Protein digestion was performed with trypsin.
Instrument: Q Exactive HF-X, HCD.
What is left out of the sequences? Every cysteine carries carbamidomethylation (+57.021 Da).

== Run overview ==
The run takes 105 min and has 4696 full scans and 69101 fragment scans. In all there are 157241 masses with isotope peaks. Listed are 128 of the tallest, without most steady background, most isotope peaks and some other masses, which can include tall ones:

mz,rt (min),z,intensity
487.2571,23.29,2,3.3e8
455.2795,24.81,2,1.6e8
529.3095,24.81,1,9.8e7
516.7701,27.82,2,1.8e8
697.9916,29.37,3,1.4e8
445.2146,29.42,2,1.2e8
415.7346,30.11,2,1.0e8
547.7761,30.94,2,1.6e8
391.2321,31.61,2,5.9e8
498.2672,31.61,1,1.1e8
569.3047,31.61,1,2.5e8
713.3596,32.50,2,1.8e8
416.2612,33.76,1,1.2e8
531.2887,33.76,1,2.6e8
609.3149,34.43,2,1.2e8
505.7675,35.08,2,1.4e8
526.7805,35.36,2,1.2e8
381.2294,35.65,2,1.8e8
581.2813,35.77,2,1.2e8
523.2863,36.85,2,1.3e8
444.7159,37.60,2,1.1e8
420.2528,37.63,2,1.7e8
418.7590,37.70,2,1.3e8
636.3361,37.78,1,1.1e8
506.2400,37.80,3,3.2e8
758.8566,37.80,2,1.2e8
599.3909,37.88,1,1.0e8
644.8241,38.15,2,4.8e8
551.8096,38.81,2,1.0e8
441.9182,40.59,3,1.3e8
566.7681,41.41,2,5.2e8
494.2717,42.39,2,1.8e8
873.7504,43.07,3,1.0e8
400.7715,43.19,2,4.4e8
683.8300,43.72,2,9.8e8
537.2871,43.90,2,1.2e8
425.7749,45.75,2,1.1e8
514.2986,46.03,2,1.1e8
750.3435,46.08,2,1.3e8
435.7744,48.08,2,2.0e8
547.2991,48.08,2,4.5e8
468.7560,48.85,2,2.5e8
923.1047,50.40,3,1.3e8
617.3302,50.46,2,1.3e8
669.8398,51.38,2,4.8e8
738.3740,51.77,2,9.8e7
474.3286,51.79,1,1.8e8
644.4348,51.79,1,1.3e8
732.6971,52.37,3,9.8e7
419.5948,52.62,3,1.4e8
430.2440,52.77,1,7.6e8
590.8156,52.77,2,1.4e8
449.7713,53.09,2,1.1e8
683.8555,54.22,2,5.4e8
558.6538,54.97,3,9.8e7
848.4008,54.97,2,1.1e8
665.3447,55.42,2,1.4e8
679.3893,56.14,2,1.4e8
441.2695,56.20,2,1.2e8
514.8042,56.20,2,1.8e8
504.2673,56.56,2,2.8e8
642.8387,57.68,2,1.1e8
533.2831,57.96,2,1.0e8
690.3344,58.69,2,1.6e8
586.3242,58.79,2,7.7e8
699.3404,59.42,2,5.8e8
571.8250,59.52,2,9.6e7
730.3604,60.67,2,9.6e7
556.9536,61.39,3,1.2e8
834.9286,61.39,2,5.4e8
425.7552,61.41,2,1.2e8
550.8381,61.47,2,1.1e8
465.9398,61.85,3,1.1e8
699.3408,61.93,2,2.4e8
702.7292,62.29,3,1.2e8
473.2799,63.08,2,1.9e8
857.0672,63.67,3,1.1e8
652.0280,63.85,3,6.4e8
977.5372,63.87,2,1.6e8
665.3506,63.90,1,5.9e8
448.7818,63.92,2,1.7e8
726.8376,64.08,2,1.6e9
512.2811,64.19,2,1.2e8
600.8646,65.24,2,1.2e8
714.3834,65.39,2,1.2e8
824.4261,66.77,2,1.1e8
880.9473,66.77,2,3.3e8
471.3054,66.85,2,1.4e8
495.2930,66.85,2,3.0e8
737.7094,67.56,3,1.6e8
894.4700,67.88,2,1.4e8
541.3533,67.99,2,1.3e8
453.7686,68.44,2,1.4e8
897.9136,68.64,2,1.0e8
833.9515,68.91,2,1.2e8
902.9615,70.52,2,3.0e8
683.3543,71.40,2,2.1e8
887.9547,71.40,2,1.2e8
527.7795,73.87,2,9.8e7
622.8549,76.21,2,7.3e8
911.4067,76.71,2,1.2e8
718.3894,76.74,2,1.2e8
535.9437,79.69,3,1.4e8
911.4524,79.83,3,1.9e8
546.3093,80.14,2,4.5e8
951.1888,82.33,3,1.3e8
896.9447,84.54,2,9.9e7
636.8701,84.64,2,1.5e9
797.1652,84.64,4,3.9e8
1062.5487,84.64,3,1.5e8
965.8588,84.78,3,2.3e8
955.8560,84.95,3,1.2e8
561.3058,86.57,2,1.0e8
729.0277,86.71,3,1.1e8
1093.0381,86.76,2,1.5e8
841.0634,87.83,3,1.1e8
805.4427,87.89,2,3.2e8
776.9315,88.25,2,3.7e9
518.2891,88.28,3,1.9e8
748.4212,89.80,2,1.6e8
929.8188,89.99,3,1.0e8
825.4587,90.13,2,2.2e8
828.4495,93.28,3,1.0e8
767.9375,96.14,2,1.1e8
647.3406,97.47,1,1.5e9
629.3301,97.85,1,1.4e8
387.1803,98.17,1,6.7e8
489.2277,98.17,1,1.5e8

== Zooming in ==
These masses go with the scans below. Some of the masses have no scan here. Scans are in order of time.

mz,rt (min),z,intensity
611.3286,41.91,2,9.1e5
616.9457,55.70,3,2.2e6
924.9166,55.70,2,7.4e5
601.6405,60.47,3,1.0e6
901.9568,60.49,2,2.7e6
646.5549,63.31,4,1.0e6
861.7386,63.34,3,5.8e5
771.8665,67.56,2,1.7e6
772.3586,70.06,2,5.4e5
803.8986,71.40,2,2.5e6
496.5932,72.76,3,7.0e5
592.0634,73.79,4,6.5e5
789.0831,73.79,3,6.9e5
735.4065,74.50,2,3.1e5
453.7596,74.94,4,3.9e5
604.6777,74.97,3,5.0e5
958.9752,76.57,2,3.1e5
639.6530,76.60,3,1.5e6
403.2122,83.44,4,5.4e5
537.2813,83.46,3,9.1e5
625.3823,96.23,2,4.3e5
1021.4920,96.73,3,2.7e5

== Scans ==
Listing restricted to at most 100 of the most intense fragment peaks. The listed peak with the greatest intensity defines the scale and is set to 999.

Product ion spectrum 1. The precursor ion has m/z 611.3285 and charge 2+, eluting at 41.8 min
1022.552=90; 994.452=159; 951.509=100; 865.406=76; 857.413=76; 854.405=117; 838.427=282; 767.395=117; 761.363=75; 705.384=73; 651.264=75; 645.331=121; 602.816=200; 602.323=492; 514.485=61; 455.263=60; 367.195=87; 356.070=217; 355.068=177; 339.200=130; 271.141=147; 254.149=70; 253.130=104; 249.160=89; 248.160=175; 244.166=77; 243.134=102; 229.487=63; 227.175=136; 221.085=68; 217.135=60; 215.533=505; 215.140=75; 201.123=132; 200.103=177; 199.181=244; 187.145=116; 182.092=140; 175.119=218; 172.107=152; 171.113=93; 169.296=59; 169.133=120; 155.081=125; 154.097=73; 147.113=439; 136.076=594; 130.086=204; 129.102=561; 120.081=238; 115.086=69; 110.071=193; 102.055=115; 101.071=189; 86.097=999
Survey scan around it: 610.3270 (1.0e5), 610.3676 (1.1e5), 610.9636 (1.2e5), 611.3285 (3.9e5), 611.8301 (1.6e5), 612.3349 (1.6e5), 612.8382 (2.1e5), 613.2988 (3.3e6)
Annotation: 147.11 (y1), 248.16 (y2), 767.40 (y6), 838.43 (y7), 951.51 (y8), 1022.55 (y9), 200.10 (b2), 271.14 (b3), 455.26 (b5), 129.10 (y1-H2O), 130.09 (y1-NH3), 182.09 (b2-H2O), 253.13 (b3-H2O), 367.20 (b4-NH3), 857.41 (b8-H2O), 101.07 (a1), 172.11 (a2), 602.32 (prec-H2O++), 602.82 (prec-NH3++), 201.12 (internal VT), 86.10 (immonium L/I), 102.06 (immonium E), 136.08 (immonium Y)
Ranking:
1) QAALAQEYVTK	high, 99%

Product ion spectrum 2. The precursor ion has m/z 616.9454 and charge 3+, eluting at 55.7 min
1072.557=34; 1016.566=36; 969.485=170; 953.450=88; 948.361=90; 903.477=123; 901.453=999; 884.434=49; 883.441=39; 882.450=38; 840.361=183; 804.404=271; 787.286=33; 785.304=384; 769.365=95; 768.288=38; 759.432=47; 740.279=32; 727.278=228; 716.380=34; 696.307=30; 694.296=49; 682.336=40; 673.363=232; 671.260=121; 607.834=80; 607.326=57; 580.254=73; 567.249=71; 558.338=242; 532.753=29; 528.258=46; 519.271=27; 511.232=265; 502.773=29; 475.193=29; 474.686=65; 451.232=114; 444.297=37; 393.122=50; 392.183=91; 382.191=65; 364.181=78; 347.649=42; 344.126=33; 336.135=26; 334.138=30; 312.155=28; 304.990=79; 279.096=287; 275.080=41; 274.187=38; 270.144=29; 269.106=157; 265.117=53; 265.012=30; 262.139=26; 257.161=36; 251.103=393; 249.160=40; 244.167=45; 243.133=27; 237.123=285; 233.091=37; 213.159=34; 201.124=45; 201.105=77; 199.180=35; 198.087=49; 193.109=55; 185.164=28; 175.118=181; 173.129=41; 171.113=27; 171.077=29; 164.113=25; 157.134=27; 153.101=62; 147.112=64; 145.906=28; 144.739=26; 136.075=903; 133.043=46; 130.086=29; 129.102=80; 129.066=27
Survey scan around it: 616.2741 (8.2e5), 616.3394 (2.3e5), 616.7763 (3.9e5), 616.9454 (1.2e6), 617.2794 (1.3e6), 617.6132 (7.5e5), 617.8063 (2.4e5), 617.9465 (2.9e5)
Annotation: 175.12 (y1), 274.19 (y2), 444.30 (y4), 558.34 (y5), 673.36 (y6), 804.40 (y7), 901.45 (y8), 451.23 (y8++), 532.75 (y9++), 269.11 (b2), 382.19 (b3), 511.23 (b4), 671.26 (b5), 336.14 (b5++), 785.30 (b6), 948.36 (b7), 474.69 (b7++), 257.16 (y2-NH3), 883.44 (y8-H2O), 884.43 (y8-NH3), 364.18 (b3-H2O), 768.29 (b6-NH3), 171.11 (internal GI), 185.16 (internal IV-CO), 213.16 (internal IV), 243.13 (internal LE), 275.08 (internal CN), 344.13 (internal PMD), 133.04 (immonium C(cam)), 136.08 (immonium Y)
Ranking:
1) HMLECNYPMDNGIVR	high, 99%

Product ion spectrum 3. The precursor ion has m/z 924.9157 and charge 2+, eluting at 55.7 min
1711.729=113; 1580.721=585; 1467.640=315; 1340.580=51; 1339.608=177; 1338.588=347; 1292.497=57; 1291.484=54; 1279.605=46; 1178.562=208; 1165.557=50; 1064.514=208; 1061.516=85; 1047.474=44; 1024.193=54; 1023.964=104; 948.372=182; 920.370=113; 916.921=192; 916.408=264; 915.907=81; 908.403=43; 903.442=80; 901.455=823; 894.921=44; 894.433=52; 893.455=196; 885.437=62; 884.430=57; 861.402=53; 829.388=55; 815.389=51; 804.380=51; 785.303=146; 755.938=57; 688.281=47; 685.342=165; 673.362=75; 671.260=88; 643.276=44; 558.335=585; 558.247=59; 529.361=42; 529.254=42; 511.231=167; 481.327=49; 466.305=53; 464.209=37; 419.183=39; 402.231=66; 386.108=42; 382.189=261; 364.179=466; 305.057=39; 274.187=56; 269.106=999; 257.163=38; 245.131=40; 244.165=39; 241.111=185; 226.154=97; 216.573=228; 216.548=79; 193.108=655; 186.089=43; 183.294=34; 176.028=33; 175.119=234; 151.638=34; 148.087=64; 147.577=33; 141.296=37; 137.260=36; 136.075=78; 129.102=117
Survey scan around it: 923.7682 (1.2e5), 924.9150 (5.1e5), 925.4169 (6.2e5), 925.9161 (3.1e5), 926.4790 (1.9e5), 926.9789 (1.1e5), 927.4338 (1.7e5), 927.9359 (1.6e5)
The same neutral mass as scan 2, at another charge and at about the same time. Shared peaks include that scan's b5, b6, b7, y1, y2, y5, y6 and y8.
Annotation: 175.12 (y1), 274.19 (y2), 558.34 (y5), 673.36 (y6), 901.46 (y8), 1064.51 (y9), 1178.56 (y10), 1338.59 (y11), 1467.64 (y12), 1580.72 (y13), 269.11 (b2), 382.19 (b3), 511.23 (b4), 671.26 (b5), 785.30 (b6), 948.37 (b7), 1291.48 (b10), 257.16 (y2-NH3), 884.43 (y8-NH3), 364.18 (b3-H2O), 241.11 (a2), 920.37 (a7), 915.91 (prec-H2O++), 916.41 (prec-NH3++), 245.13 (internal ML), 136.08 (immonium Y), 885.44 (y8-NH3 iso1), 1292.50 (b10 iso1)
Ranking:
1) HMLECNYPMDNGIVR	high, 99%

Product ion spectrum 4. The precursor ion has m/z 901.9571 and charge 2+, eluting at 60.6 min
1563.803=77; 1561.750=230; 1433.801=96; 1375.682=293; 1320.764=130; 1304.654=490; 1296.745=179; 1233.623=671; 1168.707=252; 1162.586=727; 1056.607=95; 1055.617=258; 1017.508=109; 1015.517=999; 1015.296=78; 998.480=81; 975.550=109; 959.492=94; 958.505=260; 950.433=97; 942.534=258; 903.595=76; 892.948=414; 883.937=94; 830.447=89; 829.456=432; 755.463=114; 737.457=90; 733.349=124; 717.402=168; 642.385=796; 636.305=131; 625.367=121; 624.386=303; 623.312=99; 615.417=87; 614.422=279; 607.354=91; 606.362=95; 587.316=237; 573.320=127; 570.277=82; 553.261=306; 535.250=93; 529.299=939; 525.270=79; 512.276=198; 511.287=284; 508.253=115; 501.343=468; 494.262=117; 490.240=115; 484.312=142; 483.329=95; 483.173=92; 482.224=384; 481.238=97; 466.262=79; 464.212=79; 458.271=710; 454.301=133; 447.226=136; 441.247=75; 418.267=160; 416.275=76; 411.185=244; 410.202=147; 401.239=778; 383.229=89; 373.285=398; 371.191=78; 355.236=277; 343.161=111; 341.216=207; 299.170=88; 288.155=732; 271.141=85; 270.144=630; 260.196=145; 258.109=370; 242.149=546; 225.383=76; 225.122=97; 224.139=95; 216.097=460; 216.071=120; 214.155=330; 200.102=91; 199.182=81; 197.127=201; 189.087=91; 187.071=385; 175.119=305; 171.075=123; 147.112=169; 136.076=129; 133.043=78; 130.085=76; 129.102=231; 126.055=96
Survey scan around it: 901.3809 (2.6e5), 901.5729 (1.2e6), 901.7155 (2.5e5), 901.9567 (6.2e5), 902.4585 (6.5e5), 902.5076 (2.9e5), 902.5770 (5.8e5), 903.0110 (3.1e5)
Annotation: 175.12 (y1), 458.27 (y4), 587.32 (y5), 958.51 (y9), 1015.52 (y10), 508.25 (y10++), 1162.59 (y11), 1233.62 (y12), 1304.65 (y13), 1375.68 (y14), 1561.75 (y16), 242.15 (b2), 299.17 (b3), 570.28 (b6), 441.25 (y4-NH3), 998.48 (y10-NH3), 224.14 (b2-H2O), 225.12 (b2-NH3), 410.20 (b4-H2O), 411.19 (b4-NH3), 481.24 (b5-H2O), 482.22 (b5-NH3), 553.26 (b6-NH3), 623.31 (b7-H2O), 214.16 (a2), 892.95 (prec-H2O++), 258.11 (internal GEA), 343.16 (internal EAAA), 371.19 (internal LGEA)
Ranking:
1) QLGEAAAFGGSNIEPSVR	high, 99%

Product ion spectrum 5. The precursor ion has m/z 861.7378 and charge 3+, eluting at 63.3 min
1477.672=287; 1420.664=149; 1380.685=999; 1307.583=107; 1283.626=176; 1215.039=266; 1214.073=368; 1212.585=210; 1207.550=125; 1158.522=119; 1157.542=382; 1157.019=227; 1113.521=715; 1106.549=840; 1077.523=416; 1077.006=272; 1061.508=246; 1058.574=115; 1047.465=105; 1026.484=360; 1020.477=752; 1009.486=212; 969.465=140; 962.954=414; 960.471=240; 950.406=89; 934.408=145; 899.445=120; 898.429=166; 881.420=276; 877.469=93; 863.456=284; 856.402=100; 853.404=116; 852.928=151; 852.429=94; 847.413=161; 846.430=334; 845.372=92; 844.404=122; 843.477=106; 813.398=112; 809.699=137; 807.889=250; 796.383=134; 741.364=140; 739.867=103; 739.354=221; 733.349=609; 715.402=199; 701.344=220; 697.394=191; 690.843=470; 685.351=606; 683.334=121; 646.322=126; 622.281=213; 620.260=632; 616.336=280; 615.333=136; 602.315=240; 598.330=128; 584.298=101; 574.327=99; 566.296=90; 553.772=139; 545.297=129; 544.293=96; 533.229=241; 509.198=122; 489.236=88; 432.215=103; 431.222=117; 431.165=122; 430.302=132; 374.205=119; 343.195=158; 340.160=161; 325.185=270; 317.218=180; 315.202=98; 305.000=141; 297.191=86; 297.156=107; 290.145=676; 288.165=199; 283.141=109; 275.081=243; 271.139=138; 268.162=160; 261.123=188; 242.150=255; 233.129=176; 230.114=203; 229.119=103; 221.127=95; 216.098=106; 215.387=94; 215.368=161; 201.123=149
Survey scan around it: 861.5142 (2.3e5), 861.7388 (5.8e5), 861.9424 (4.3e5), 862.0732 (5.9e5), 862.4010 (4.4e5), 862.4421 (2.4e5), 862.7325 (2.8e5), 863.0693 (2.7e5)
Annotation: 290.15 (y2), 533.23 (y5), 620.26 (y6), 733.35 (y7), 846.43 (y8), 1009.49 (y9), 1106.55 (y10), 553.77 (y10++), 739.35 (y14++), 807.89 (y15++), 881.42 (y16++), 962.95 (y17++), 1020.48 (y18++), 1077.01 (y19++), 1157.02 (y20++), 1214.07 (y21++), 809.70 (y21+++), 271.14 (b3), 431.17 (b4), 1477.67 (b13), 216.10 (internal SGA), 374.21 (internal PYL)
Ranking:
1) GVNCIDYFHGGEKPYLISGADDR	high, 99%

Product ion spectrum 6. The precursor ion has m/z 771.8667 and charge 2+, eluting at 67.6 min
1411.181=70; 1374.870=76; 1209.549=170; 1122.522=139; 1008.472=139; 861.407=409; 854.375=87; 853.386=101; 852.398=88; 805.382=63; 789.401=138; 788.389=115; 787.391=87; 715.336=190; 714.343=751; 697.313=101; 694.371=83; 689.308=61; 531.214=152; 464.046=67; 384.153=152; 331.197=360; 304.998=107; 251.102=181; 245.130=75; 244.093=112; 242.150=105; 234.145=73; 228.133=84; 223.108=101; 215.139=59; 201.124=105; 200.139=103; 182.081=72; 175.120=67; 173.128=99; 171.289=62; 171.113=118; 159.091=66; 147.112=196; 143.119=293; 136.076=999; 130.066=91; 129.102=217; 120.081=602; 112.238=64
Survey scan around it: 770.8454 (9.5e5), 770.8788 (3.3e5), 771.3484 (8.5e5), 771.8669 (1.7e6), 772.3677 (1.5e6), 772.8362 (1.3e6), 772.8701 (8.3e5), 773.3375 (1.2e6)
Annotation: 147.11 (y1), 234.15 (y2), 331.20 (y3), 714.34 (y7), 861.41 (y8), 1008.47 (y9), 1122.52 (y10), 1209.55 (y11), 171.11 (b2), 129.10 (y1-H2O), 697.31 (y7-NH3), 143.12 (a2), 223.11 (internal YS-CO), 251.10 (internal YS), 384.15 (internal PNGD), 120.08 (immonium F), 136.08 (immonium Y)
Ranking:
1) GIYSNFFPNGDPSK	high, 99%

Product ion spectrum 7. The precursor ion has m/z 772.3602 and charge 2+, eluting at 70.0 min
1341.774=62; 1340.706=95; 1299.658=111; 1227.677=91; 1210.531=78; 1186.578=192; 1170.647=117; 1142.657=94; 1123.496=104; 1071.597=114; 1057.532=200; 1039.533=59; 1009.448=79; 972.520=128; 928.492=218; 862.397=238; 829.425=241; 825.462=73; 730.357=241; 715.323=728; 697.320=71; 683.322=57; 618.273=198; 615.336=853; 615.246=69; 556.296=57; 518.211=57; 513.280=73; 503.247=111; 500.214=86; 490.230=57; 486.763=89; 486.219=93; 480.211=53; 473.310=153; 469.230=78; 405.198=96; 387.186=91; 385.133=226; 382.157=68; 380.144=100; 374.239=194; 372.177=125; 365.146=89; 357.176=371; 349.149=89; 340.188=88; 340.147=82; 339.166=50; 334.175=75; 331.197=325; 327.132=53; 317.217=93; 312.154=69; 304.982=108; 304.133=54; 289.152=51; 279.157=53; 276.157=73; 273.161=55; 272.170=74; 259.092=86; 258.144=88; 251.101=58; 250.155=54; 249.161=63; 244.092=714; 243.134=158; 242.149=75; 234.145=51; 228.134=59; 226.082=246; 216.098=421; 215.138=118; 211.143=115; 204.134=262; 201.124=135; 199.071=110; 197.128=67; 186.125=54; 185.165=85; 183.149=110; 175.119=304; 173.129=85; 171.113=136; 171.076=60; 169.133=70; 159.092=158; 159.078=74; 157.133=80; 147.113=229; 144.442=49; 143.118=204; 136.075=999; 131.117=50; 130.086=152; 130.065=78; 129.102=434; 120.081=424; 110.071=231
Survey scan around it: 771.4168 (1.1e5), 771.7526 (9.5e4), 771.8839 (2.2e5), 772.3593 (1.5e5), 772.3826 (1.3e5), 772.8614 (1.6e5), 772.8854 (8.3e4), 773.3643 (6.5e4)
Relative to scan 6, the neutral mass is about 0.99 Da heavier. The peaks in common include that scan's b2, y1, y2 and y3. Moved by the same mass: that scan's y7 to 715.32, y8 to 862.40, y9 to 1009.45, y10 to 1123.50, y11 to 1210.53.
Annotation: 147.11 (y1), 234.15 (y2), 331.20 (y3), 503.25 (y5), 618.27 (y6), 715.32 (y7), 862.40 (y8), 1009.45 (y9), 1123.50 (y10), 1210.53 (y11), 171.11 (b2), 334.18 (b3), 129.10 (y1-H2O), 130.09 (y1-NH3), 486.22 (y5-NH3), 697.32 (y7-H2O), 143.12 (a2), 349.15 (internal SNF), 365.15 (internal YSN), 385.13 (internal PN[+0.9840]GD), 120.08 (immonium F), 136.08 (immonium Y)
Ranking:
1) GIYSNFFPN[+0.9840]GDPSK	high, 99%

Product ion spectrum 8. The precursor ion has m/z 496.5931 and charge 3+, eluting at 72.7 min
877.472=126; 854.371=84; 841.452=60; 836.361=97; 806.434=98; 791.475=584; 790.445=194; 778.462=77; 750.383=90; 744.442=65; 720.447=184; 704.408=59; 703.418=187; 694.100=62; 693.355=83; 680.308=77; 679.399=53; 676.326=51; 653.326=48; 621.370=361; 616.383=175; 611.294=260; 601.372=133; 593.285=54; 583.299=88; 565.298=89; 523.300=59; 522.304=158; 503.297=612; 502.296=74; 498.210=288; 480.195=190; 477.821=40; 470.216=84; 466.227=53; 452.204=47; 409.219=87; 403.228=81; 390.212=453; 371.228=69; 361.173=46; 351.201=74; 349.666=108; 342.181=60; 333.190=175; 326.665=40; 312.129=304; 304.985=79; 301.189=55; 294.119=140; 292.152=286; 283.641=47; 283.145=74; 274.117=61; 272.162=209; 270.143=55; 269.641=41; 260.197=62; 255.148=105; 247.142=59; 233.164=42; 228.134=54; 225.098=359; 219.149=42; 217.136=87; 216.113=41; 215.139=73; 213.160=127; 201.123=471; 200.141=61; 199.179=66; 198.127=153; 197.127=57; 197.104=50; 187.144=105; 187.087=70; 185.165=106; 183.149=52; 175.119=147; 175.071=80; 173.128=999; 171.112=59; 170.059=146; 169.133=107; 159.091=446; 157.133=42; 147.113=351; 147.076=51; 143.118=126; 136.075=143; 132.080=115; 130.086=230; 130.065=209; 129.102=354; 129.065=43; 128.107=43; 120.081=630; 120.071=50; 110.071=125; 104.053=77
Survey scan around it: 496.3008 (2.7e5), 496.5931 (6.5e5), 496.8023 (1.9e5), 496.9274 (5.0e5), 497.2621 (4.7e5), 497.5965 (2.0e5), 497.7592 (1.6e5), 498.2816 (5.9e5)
Annotation: 147.11 (y1), 333.19 (y2), 390.21 (y3), 503.30 (y4), 616.38 (y5), 703.42 (y6), 790.45 (y7), 877.47 (y8), 225.10 (b2), 312.13 (b3), 498.21 (b4), 611.29 (b5), 349.67 (b6++), 129.10 (y1-H2O), 130.09 (y1-NH3), 294.12 (b3-H2O), 480.20 (b4-H2O), 593.29 (b5-H2O), 680.31 (b6-H2O), 854.37 (b8-H2O), 197.10 (a2), 470.22 (a4), 583.30 (a5), 371.23 (internal SIIG), 110.07 (immonium H), 159.09 (immonium W)
Ranking:
1) SHSWISSSIIGWK	high, 99%

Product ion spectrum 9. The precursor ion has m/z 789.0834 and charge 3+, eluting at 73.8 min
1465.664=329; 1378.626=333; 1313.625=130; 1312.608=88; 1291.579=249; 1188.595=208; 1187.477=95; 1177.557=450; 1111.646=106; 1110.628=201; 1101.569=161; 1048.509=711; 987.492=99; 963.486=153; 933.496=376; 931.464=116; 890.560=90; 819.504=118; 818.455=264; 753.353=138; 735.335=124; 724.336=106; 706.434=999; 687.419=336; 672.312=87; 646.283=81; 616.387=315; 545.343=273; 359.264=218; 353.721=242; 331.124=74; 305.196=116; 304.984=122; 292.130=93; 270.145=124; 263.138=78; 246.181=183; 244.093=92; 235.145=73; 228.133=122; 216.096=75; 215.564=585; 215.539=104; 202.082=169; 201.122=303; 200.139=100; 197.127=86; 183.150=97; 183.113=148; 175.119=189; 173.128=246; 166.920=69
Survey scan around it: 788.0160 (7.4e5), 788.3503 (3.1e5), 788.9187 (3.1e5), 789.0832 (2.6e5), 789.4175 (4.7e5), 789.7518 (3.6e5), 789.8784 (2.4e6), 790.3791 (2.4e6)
Annotation: 175.12 (y1), 305.20 (y5++), 706.43 (y6), 353.72 (y6++), 819.50 (y7), 890.56 (y8), 1110.63 (y10), 753.35 (b8), 963.49 (b10), 1312.61 (b13), 735.34 (b8-H2O), 202.08 (a3), 292.13 (internal GYA)
Ranking:
1) GDGVSHTVPIYEGYALPHAILR	fairly high, 90%

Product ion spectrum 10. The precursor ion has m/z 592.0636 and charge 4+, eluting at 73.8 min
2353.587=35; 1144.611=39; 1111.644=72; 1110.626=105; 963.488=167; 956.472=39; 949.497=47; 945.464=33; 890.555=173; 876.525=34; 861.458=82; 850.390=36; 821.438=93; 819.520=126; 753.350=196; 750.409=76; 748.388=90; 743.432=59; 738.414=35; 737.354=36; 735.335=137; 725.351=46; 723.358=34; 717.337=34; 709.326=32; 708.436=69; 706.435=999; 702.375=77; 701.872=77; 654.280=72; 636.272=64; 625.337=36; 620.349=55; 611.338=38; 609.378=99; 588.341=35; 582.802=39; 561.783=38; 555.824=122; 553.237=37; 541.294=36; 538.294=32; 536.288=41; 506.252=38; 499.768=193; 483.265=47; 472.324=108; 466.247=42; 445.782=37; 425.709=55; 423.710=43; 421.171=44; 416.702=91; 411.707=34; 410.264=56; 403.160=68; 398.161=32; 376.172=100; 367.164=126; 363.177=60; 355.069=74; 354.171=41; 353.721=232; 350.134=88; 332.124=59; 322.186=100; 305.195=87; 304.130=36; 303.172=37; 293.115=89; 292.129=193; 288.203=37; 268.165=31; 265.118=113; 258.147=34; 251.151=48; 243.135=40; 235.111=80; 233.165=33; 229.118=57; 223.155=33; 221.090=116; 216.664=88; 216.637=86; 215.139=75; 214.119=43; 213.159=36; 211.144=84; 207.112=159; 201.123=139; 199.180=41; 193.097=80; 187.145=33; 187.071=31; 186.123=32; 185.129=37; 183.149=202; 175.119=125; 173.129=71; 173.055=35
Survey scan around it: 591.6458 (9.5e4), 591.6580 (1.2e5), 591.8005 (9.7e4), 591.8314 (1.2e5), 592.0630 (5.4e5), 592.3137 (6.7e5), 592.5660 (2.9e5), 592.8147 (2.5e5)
The same neutral mass as scan 9, at another charge and at about the same time. Shared peaks include that scan's b8, b10, y1, y5++, y6, y6++, y7 and y8.
Annotation: 175.12 (y1), 288.20 (y2), 472.32 (y4), 609.38 (y5), 305.20 (y5++), 706.44 (y6), 353.72 (y6++), 819.52 (y7), 410.26 (y7++), 890.56 (y8), 445.78 (y8++), 555.82 (y10++), 620.35 (y11++), 701.87 (y12++), 538.29 (y14+++), 173.06 (b2), 553.24 (b6), 654.28 (b7), 753.35 (b8), 425.71 (b9++), 963.49 (b10), 611.34 (y11-H2O++), 398.16 (b5-H2O), 636.27 (b7-H2O), 735.34 (b8-H2O), 416.70 (b9-H2O++), 173.13 (internal TV-CO), 183.15 (internal PI-CO), 185.13 (internal AL), 187.07 (internal EG), 193.10 (internal GY-CO), 201.12 (internal TV), 211.14 (internal PI), 221.09 (internal GY), 265.12 (internal YE-CO), 292.13 (internal GYA), 293.12 (internal YE), 322.19 (internal HAI), 332.12 (internal YEG-H2O), 350.13 (internal YEG), 421.17 (internal EGYA), 702.38 (y12++ iso1)
Ranking:
1) GDGVSHTVPIYEGYALPHAILR	high, 99%

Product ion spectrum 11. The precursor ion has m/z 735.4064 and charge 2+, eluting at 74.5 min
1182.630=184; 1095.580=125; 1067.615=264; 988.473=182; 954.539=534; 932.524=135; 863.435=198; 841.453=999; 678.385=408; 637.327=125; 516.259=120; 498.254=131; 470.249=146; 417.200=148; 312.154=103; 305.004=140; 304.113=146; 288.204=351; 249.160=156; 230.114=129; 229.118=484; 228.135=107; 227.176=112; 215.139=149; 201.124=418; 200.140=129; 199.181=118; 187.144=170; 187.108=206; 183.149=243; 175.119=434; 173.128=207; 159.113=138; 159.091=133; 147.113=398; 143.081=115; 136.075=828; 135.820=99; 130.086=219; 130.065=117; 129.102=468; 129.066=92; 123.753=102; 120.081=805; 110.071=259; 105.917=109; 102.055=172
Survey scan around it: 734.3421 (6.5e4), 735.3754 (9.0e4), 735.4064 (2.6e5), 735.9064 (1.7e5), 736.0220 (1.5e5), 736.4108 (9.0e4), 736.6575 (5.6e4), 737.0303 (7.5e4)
Annotation: 175.12 (y1), 288.20 (y2), 678.39 (y5), 841.45 (y6), 954.54 (y7), 1067.62 (y8), 1182.63 (y9), 187.11 (b2), 516.26 (b5), 498.25 (b5-H2O), 159.11 (a2), 304.11 (internal STD), 136.08 (immonium Y)
Ranking:
1) VSTDLIYYQVIR	high, 98%

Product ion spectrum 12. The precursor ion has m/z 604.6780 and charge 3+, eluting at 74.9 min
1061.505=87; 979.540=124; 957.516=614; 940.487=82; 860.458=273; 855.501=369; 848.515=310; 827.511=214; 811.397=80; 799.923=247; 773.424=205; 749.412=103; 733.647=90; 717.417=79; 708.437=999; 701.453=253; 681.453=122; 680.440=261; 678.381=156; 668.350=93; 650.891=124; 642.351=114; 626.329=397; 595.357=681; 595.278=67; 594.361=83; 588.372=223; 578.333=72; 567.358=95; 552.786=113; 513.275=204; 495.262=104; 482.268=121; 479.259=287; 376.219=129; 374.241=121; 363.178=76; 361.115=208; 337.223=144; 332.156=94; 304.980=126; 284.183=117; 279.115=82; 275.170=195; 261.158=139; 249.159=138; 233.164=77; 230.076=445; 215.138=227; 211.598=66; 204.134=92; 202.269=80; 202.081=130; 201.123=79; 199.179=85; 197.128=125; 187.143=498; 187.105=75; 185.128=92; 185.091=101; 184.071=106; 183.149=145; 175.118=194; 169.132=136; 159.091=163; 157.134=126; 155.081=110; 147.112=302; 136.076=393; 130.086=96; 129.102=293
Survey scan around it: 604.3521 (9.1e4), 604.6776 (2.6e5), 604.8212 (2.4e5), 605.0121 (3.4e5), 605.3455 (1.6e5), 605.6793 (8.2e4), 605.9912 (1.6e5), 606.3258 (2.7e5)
Annotation: 147.11 (y1), 275.17 (y2), 376.22 (y3), 513.28 (y4), 773.42 (y6), 860.46 (y7), 957.52 (y8), 479.26 (y8++), 552.79 (y9++), 482.27 (b4), 595.36 (b5), 708.44 (b6), 855.50 (b7), 129.10 (y1-H2O), 130.09 (y1-NH3), 495.26 (y4-H2O), 940.49 (y8-NH3), 578.33 (b5-NH3), 567.36 (a5), 680.44 (a6), 827.51 (a7), 332.16 (internal FPS), 374.24 (internal ILF)
Ranking:
1) IRDPILFPSFIHTQK	high, 99%

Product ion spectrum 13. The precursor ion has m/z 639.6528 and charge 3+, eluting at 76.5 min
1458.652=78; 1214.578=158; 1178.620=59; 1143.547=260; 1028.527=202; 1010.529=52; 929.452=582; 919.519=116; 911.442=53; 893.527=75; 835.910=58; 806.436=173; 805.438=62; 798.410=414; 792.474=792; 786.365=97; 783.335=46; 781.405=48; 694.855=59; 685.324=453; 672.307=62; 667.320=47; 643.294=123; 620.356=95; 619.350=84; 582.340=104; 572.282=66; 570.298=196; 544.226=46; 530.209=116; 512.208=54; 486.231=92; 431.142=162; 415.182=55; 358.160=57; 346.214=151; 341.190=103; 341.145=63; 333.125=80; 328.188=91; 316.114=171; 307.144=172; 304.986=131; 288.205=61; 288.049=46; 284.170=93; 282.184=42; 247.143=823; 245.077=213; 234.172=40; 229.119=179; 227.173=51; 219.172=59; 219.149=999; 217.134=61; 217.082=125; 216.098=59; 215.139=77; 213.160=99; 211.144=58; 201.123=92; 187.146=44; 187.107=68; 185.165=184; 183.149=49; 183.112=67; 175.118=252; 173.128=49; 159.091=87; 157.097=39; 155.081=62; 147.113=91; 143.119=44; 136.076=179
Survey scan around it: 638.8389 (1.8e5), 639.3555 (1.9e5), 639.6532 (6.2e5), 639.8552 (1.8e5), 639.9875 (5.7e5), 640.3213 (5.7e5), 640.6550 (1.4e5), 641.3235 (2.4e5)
Annotation: 147.11 (y1), 284.17 (y2), 341.19 (y3), 570.30 (y5), 685.32 (y6), 798.41 (y7), 929.45 (y8), 1028.53 (y9), 1143.55 (y10), 572.28 (y10++), 1214.58 (y11), 672.31 (y12++), 1458.65 (y13), 786.37 (y14++), 835.91 (y15++), 247.14 (b2), 346.21 (b3), 667.32 (y6-H2O), 911.44 (y8-H2O), 1010.53 (y9-H2O), 219.15 (a2), 185.17 (internal VL-CO), 201.12 (internal LD-CO), 213.16 (internal VL), 217.08 (internal DT), 229.12 (internal LD), 245.08 (internal DE), 316.11 (internal DEA), 328.19 (internal VLD), 358.16 (internal LDE), 415.18 (internal EADV), 431.14 (internal DEAD)
Ranking:
1) VFVLDEADVMIDTQGHK	high, 99%

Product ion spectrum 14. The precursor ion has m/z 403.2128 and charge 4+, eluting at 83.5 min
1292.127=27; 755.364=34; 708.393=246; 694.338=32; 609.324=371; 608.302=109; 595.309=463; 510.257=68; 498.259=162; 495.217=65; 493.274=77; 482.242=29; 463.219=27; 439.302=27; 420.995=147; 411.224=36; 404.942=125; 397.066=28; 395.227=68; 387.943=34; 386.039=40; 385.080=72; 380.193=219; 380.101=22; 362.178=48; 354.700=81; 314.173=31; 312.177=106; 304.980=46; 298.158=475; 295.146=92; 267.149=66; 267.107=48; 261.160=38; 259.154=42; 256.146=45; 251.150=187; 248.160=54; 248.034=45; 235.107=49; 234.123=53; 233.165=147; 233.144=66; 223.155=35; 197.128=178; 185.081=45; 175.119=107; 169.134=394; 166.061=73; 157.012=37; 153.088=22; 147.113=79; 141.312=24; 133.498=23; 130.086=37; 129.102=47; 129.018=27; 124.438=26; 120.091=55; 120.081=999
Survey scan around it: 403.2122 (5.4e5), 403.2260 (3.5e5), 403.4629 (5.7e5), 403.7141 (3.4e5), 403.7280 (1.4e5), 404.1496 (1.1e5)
Annotation: 175.12 (y1), 312.18 (y2), 498.26 (y3), 595.31 (y4), 298.16 (y4++), 708.39 (y5), 354.70 (y5++), 251.15 (b2), 380.19 (b3), 493.27 (b4), 608.30 (b5), 755.36 (b6), 362.18 (b3-H2O), 223.16 (a2), 233.17 (internal FL-CO), 261.16 (internal FL), 267.11 (internal HE), 267.15 (internal FF-CO), 295.15 (internal FF), 495.22 (internal HELD), 120.08 (immonium F)
Ranking:
1) IHELDFFLPWHR	high, 99%

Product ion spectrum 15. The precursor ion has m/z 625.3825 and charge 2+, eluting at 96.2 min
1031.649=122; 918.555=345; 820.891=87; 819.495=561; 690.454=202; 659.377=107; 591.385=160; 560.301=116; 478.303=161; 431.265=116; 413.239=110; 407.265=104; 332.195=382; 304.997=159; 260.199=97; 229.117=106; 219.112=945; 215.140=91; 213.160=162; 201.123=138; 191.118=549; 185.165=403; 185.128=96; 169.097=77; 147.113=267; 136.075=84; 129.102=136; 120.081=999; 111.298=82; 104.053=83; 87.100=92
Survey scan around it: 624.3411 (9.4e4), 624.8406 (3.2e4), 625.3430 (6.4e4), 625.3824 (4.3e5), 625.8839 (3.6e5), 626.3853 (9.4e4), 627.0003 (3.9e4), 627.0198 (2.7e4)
Annotation: 147.11 (y1), 260.20 (y2), 407.27 (y3), 478.30 (y4), 591.39 (y5), 690.45 (y6), 819.50 (y7), 918.56 (y8), 1031.65 (y9), 219.11 (b2), 332.20 (b3), 431.27 (b4), 560.30 (b5), 659.38 (b6), 129.10 (y1-H2O), 191.12 (a2), 185.13 (internal AL), 185.17 (internal LV-CO), 201.12 (internal VE-CO), 213.16 (internal LV), 229.12 (internal VE), 413.24 (internal ALVE), 120.08 (immonium F)
Ranking:
1) FALVEVIAFIK	high, 99%

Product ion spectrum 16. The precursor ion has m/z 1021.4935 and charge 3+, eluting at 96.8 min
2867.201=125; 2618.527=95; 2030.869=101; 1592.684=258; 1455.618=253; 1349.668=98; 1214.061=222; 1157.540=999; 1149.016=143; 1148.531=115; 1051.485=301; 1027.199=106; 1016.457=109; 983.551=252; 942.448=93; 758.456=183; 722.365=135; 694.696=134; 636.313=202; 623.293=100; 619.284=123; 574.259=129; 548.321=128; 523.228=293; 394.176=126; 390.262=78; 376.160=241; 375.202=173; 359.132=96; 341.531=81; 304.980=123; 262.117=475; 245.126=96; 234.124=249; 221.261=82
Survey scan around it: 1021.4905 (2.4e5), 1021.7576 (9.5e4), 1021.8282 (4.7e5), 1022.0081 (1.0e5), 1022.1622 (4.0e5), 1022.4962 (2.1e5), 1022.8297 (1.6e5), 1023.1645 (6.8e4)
Annotation: 394.18 (y3), 1455.62 (y12), 1592.68 (y13), 1051.49 (y18++), 1157.54 (y20++), 1214.06 (y21++), 262.12 (b2), 376.16 (b3), 523.23 (b4), 636.31 (b5), 1148.53 (y20-H2O++), 1149.02 (y20-NH3++), 359.13 (b3-NH3), 619.28 (b5-NH3), 234.12 (a2), 375.20 (internal NFL)
Ranking:
1) NFNFLIPDAPELVHTFLEQEQDASCK	fairly high, 90%

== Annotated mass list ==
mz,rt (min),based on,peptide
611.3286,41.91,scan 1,QAALAQEYVTK
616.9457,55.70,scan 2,HMLECNYPMDNGIVR
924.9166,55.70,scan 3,HMLECNYPMDNGIVR
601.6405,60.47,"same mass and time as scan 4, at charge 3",QLGEAAAFGGSNIEPSVR
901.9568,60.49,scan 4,QLGEAAAFGGSNIEPSVR
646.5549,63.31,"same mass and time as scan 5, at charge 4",GVNCIDYFHGGEKPYLISGADDR
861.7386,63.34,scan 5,GVNCIDYFHGGEKPYLISGADDR
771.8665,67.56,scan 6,GIYSNFFPNGDPSK
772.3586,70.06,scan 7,GIYSNFFPN[+0.9840]GDPSK
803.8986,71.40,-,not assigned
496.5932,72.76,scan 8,SHSWISSSIIGWK
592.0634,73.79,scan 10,GDGVSHTVPIYEGYALPHAILR
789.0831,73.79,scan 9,GDGVSHTVPIYEGYALPHAILR
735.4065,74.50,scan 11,VSTDLIYYQVIR
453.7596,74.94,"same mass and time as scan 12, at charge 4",IRDPILFPSFIHTQK
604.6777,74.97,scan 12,IRDPILFPSFIHTQK
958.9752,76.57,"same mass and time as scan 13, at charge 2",VFVLDEADVMIDTQGHK
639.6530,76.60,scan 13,VFVLDEADVMIDTQGHK
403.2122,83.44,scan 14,IHELDFFLPWHR
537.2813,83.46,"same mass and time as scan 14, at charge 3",IHELDFFLPWHR
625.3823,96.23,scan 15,FALVEVIAFIK
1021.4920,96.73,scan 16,NFNFLIPDAPELVHTFLEQEQDASCK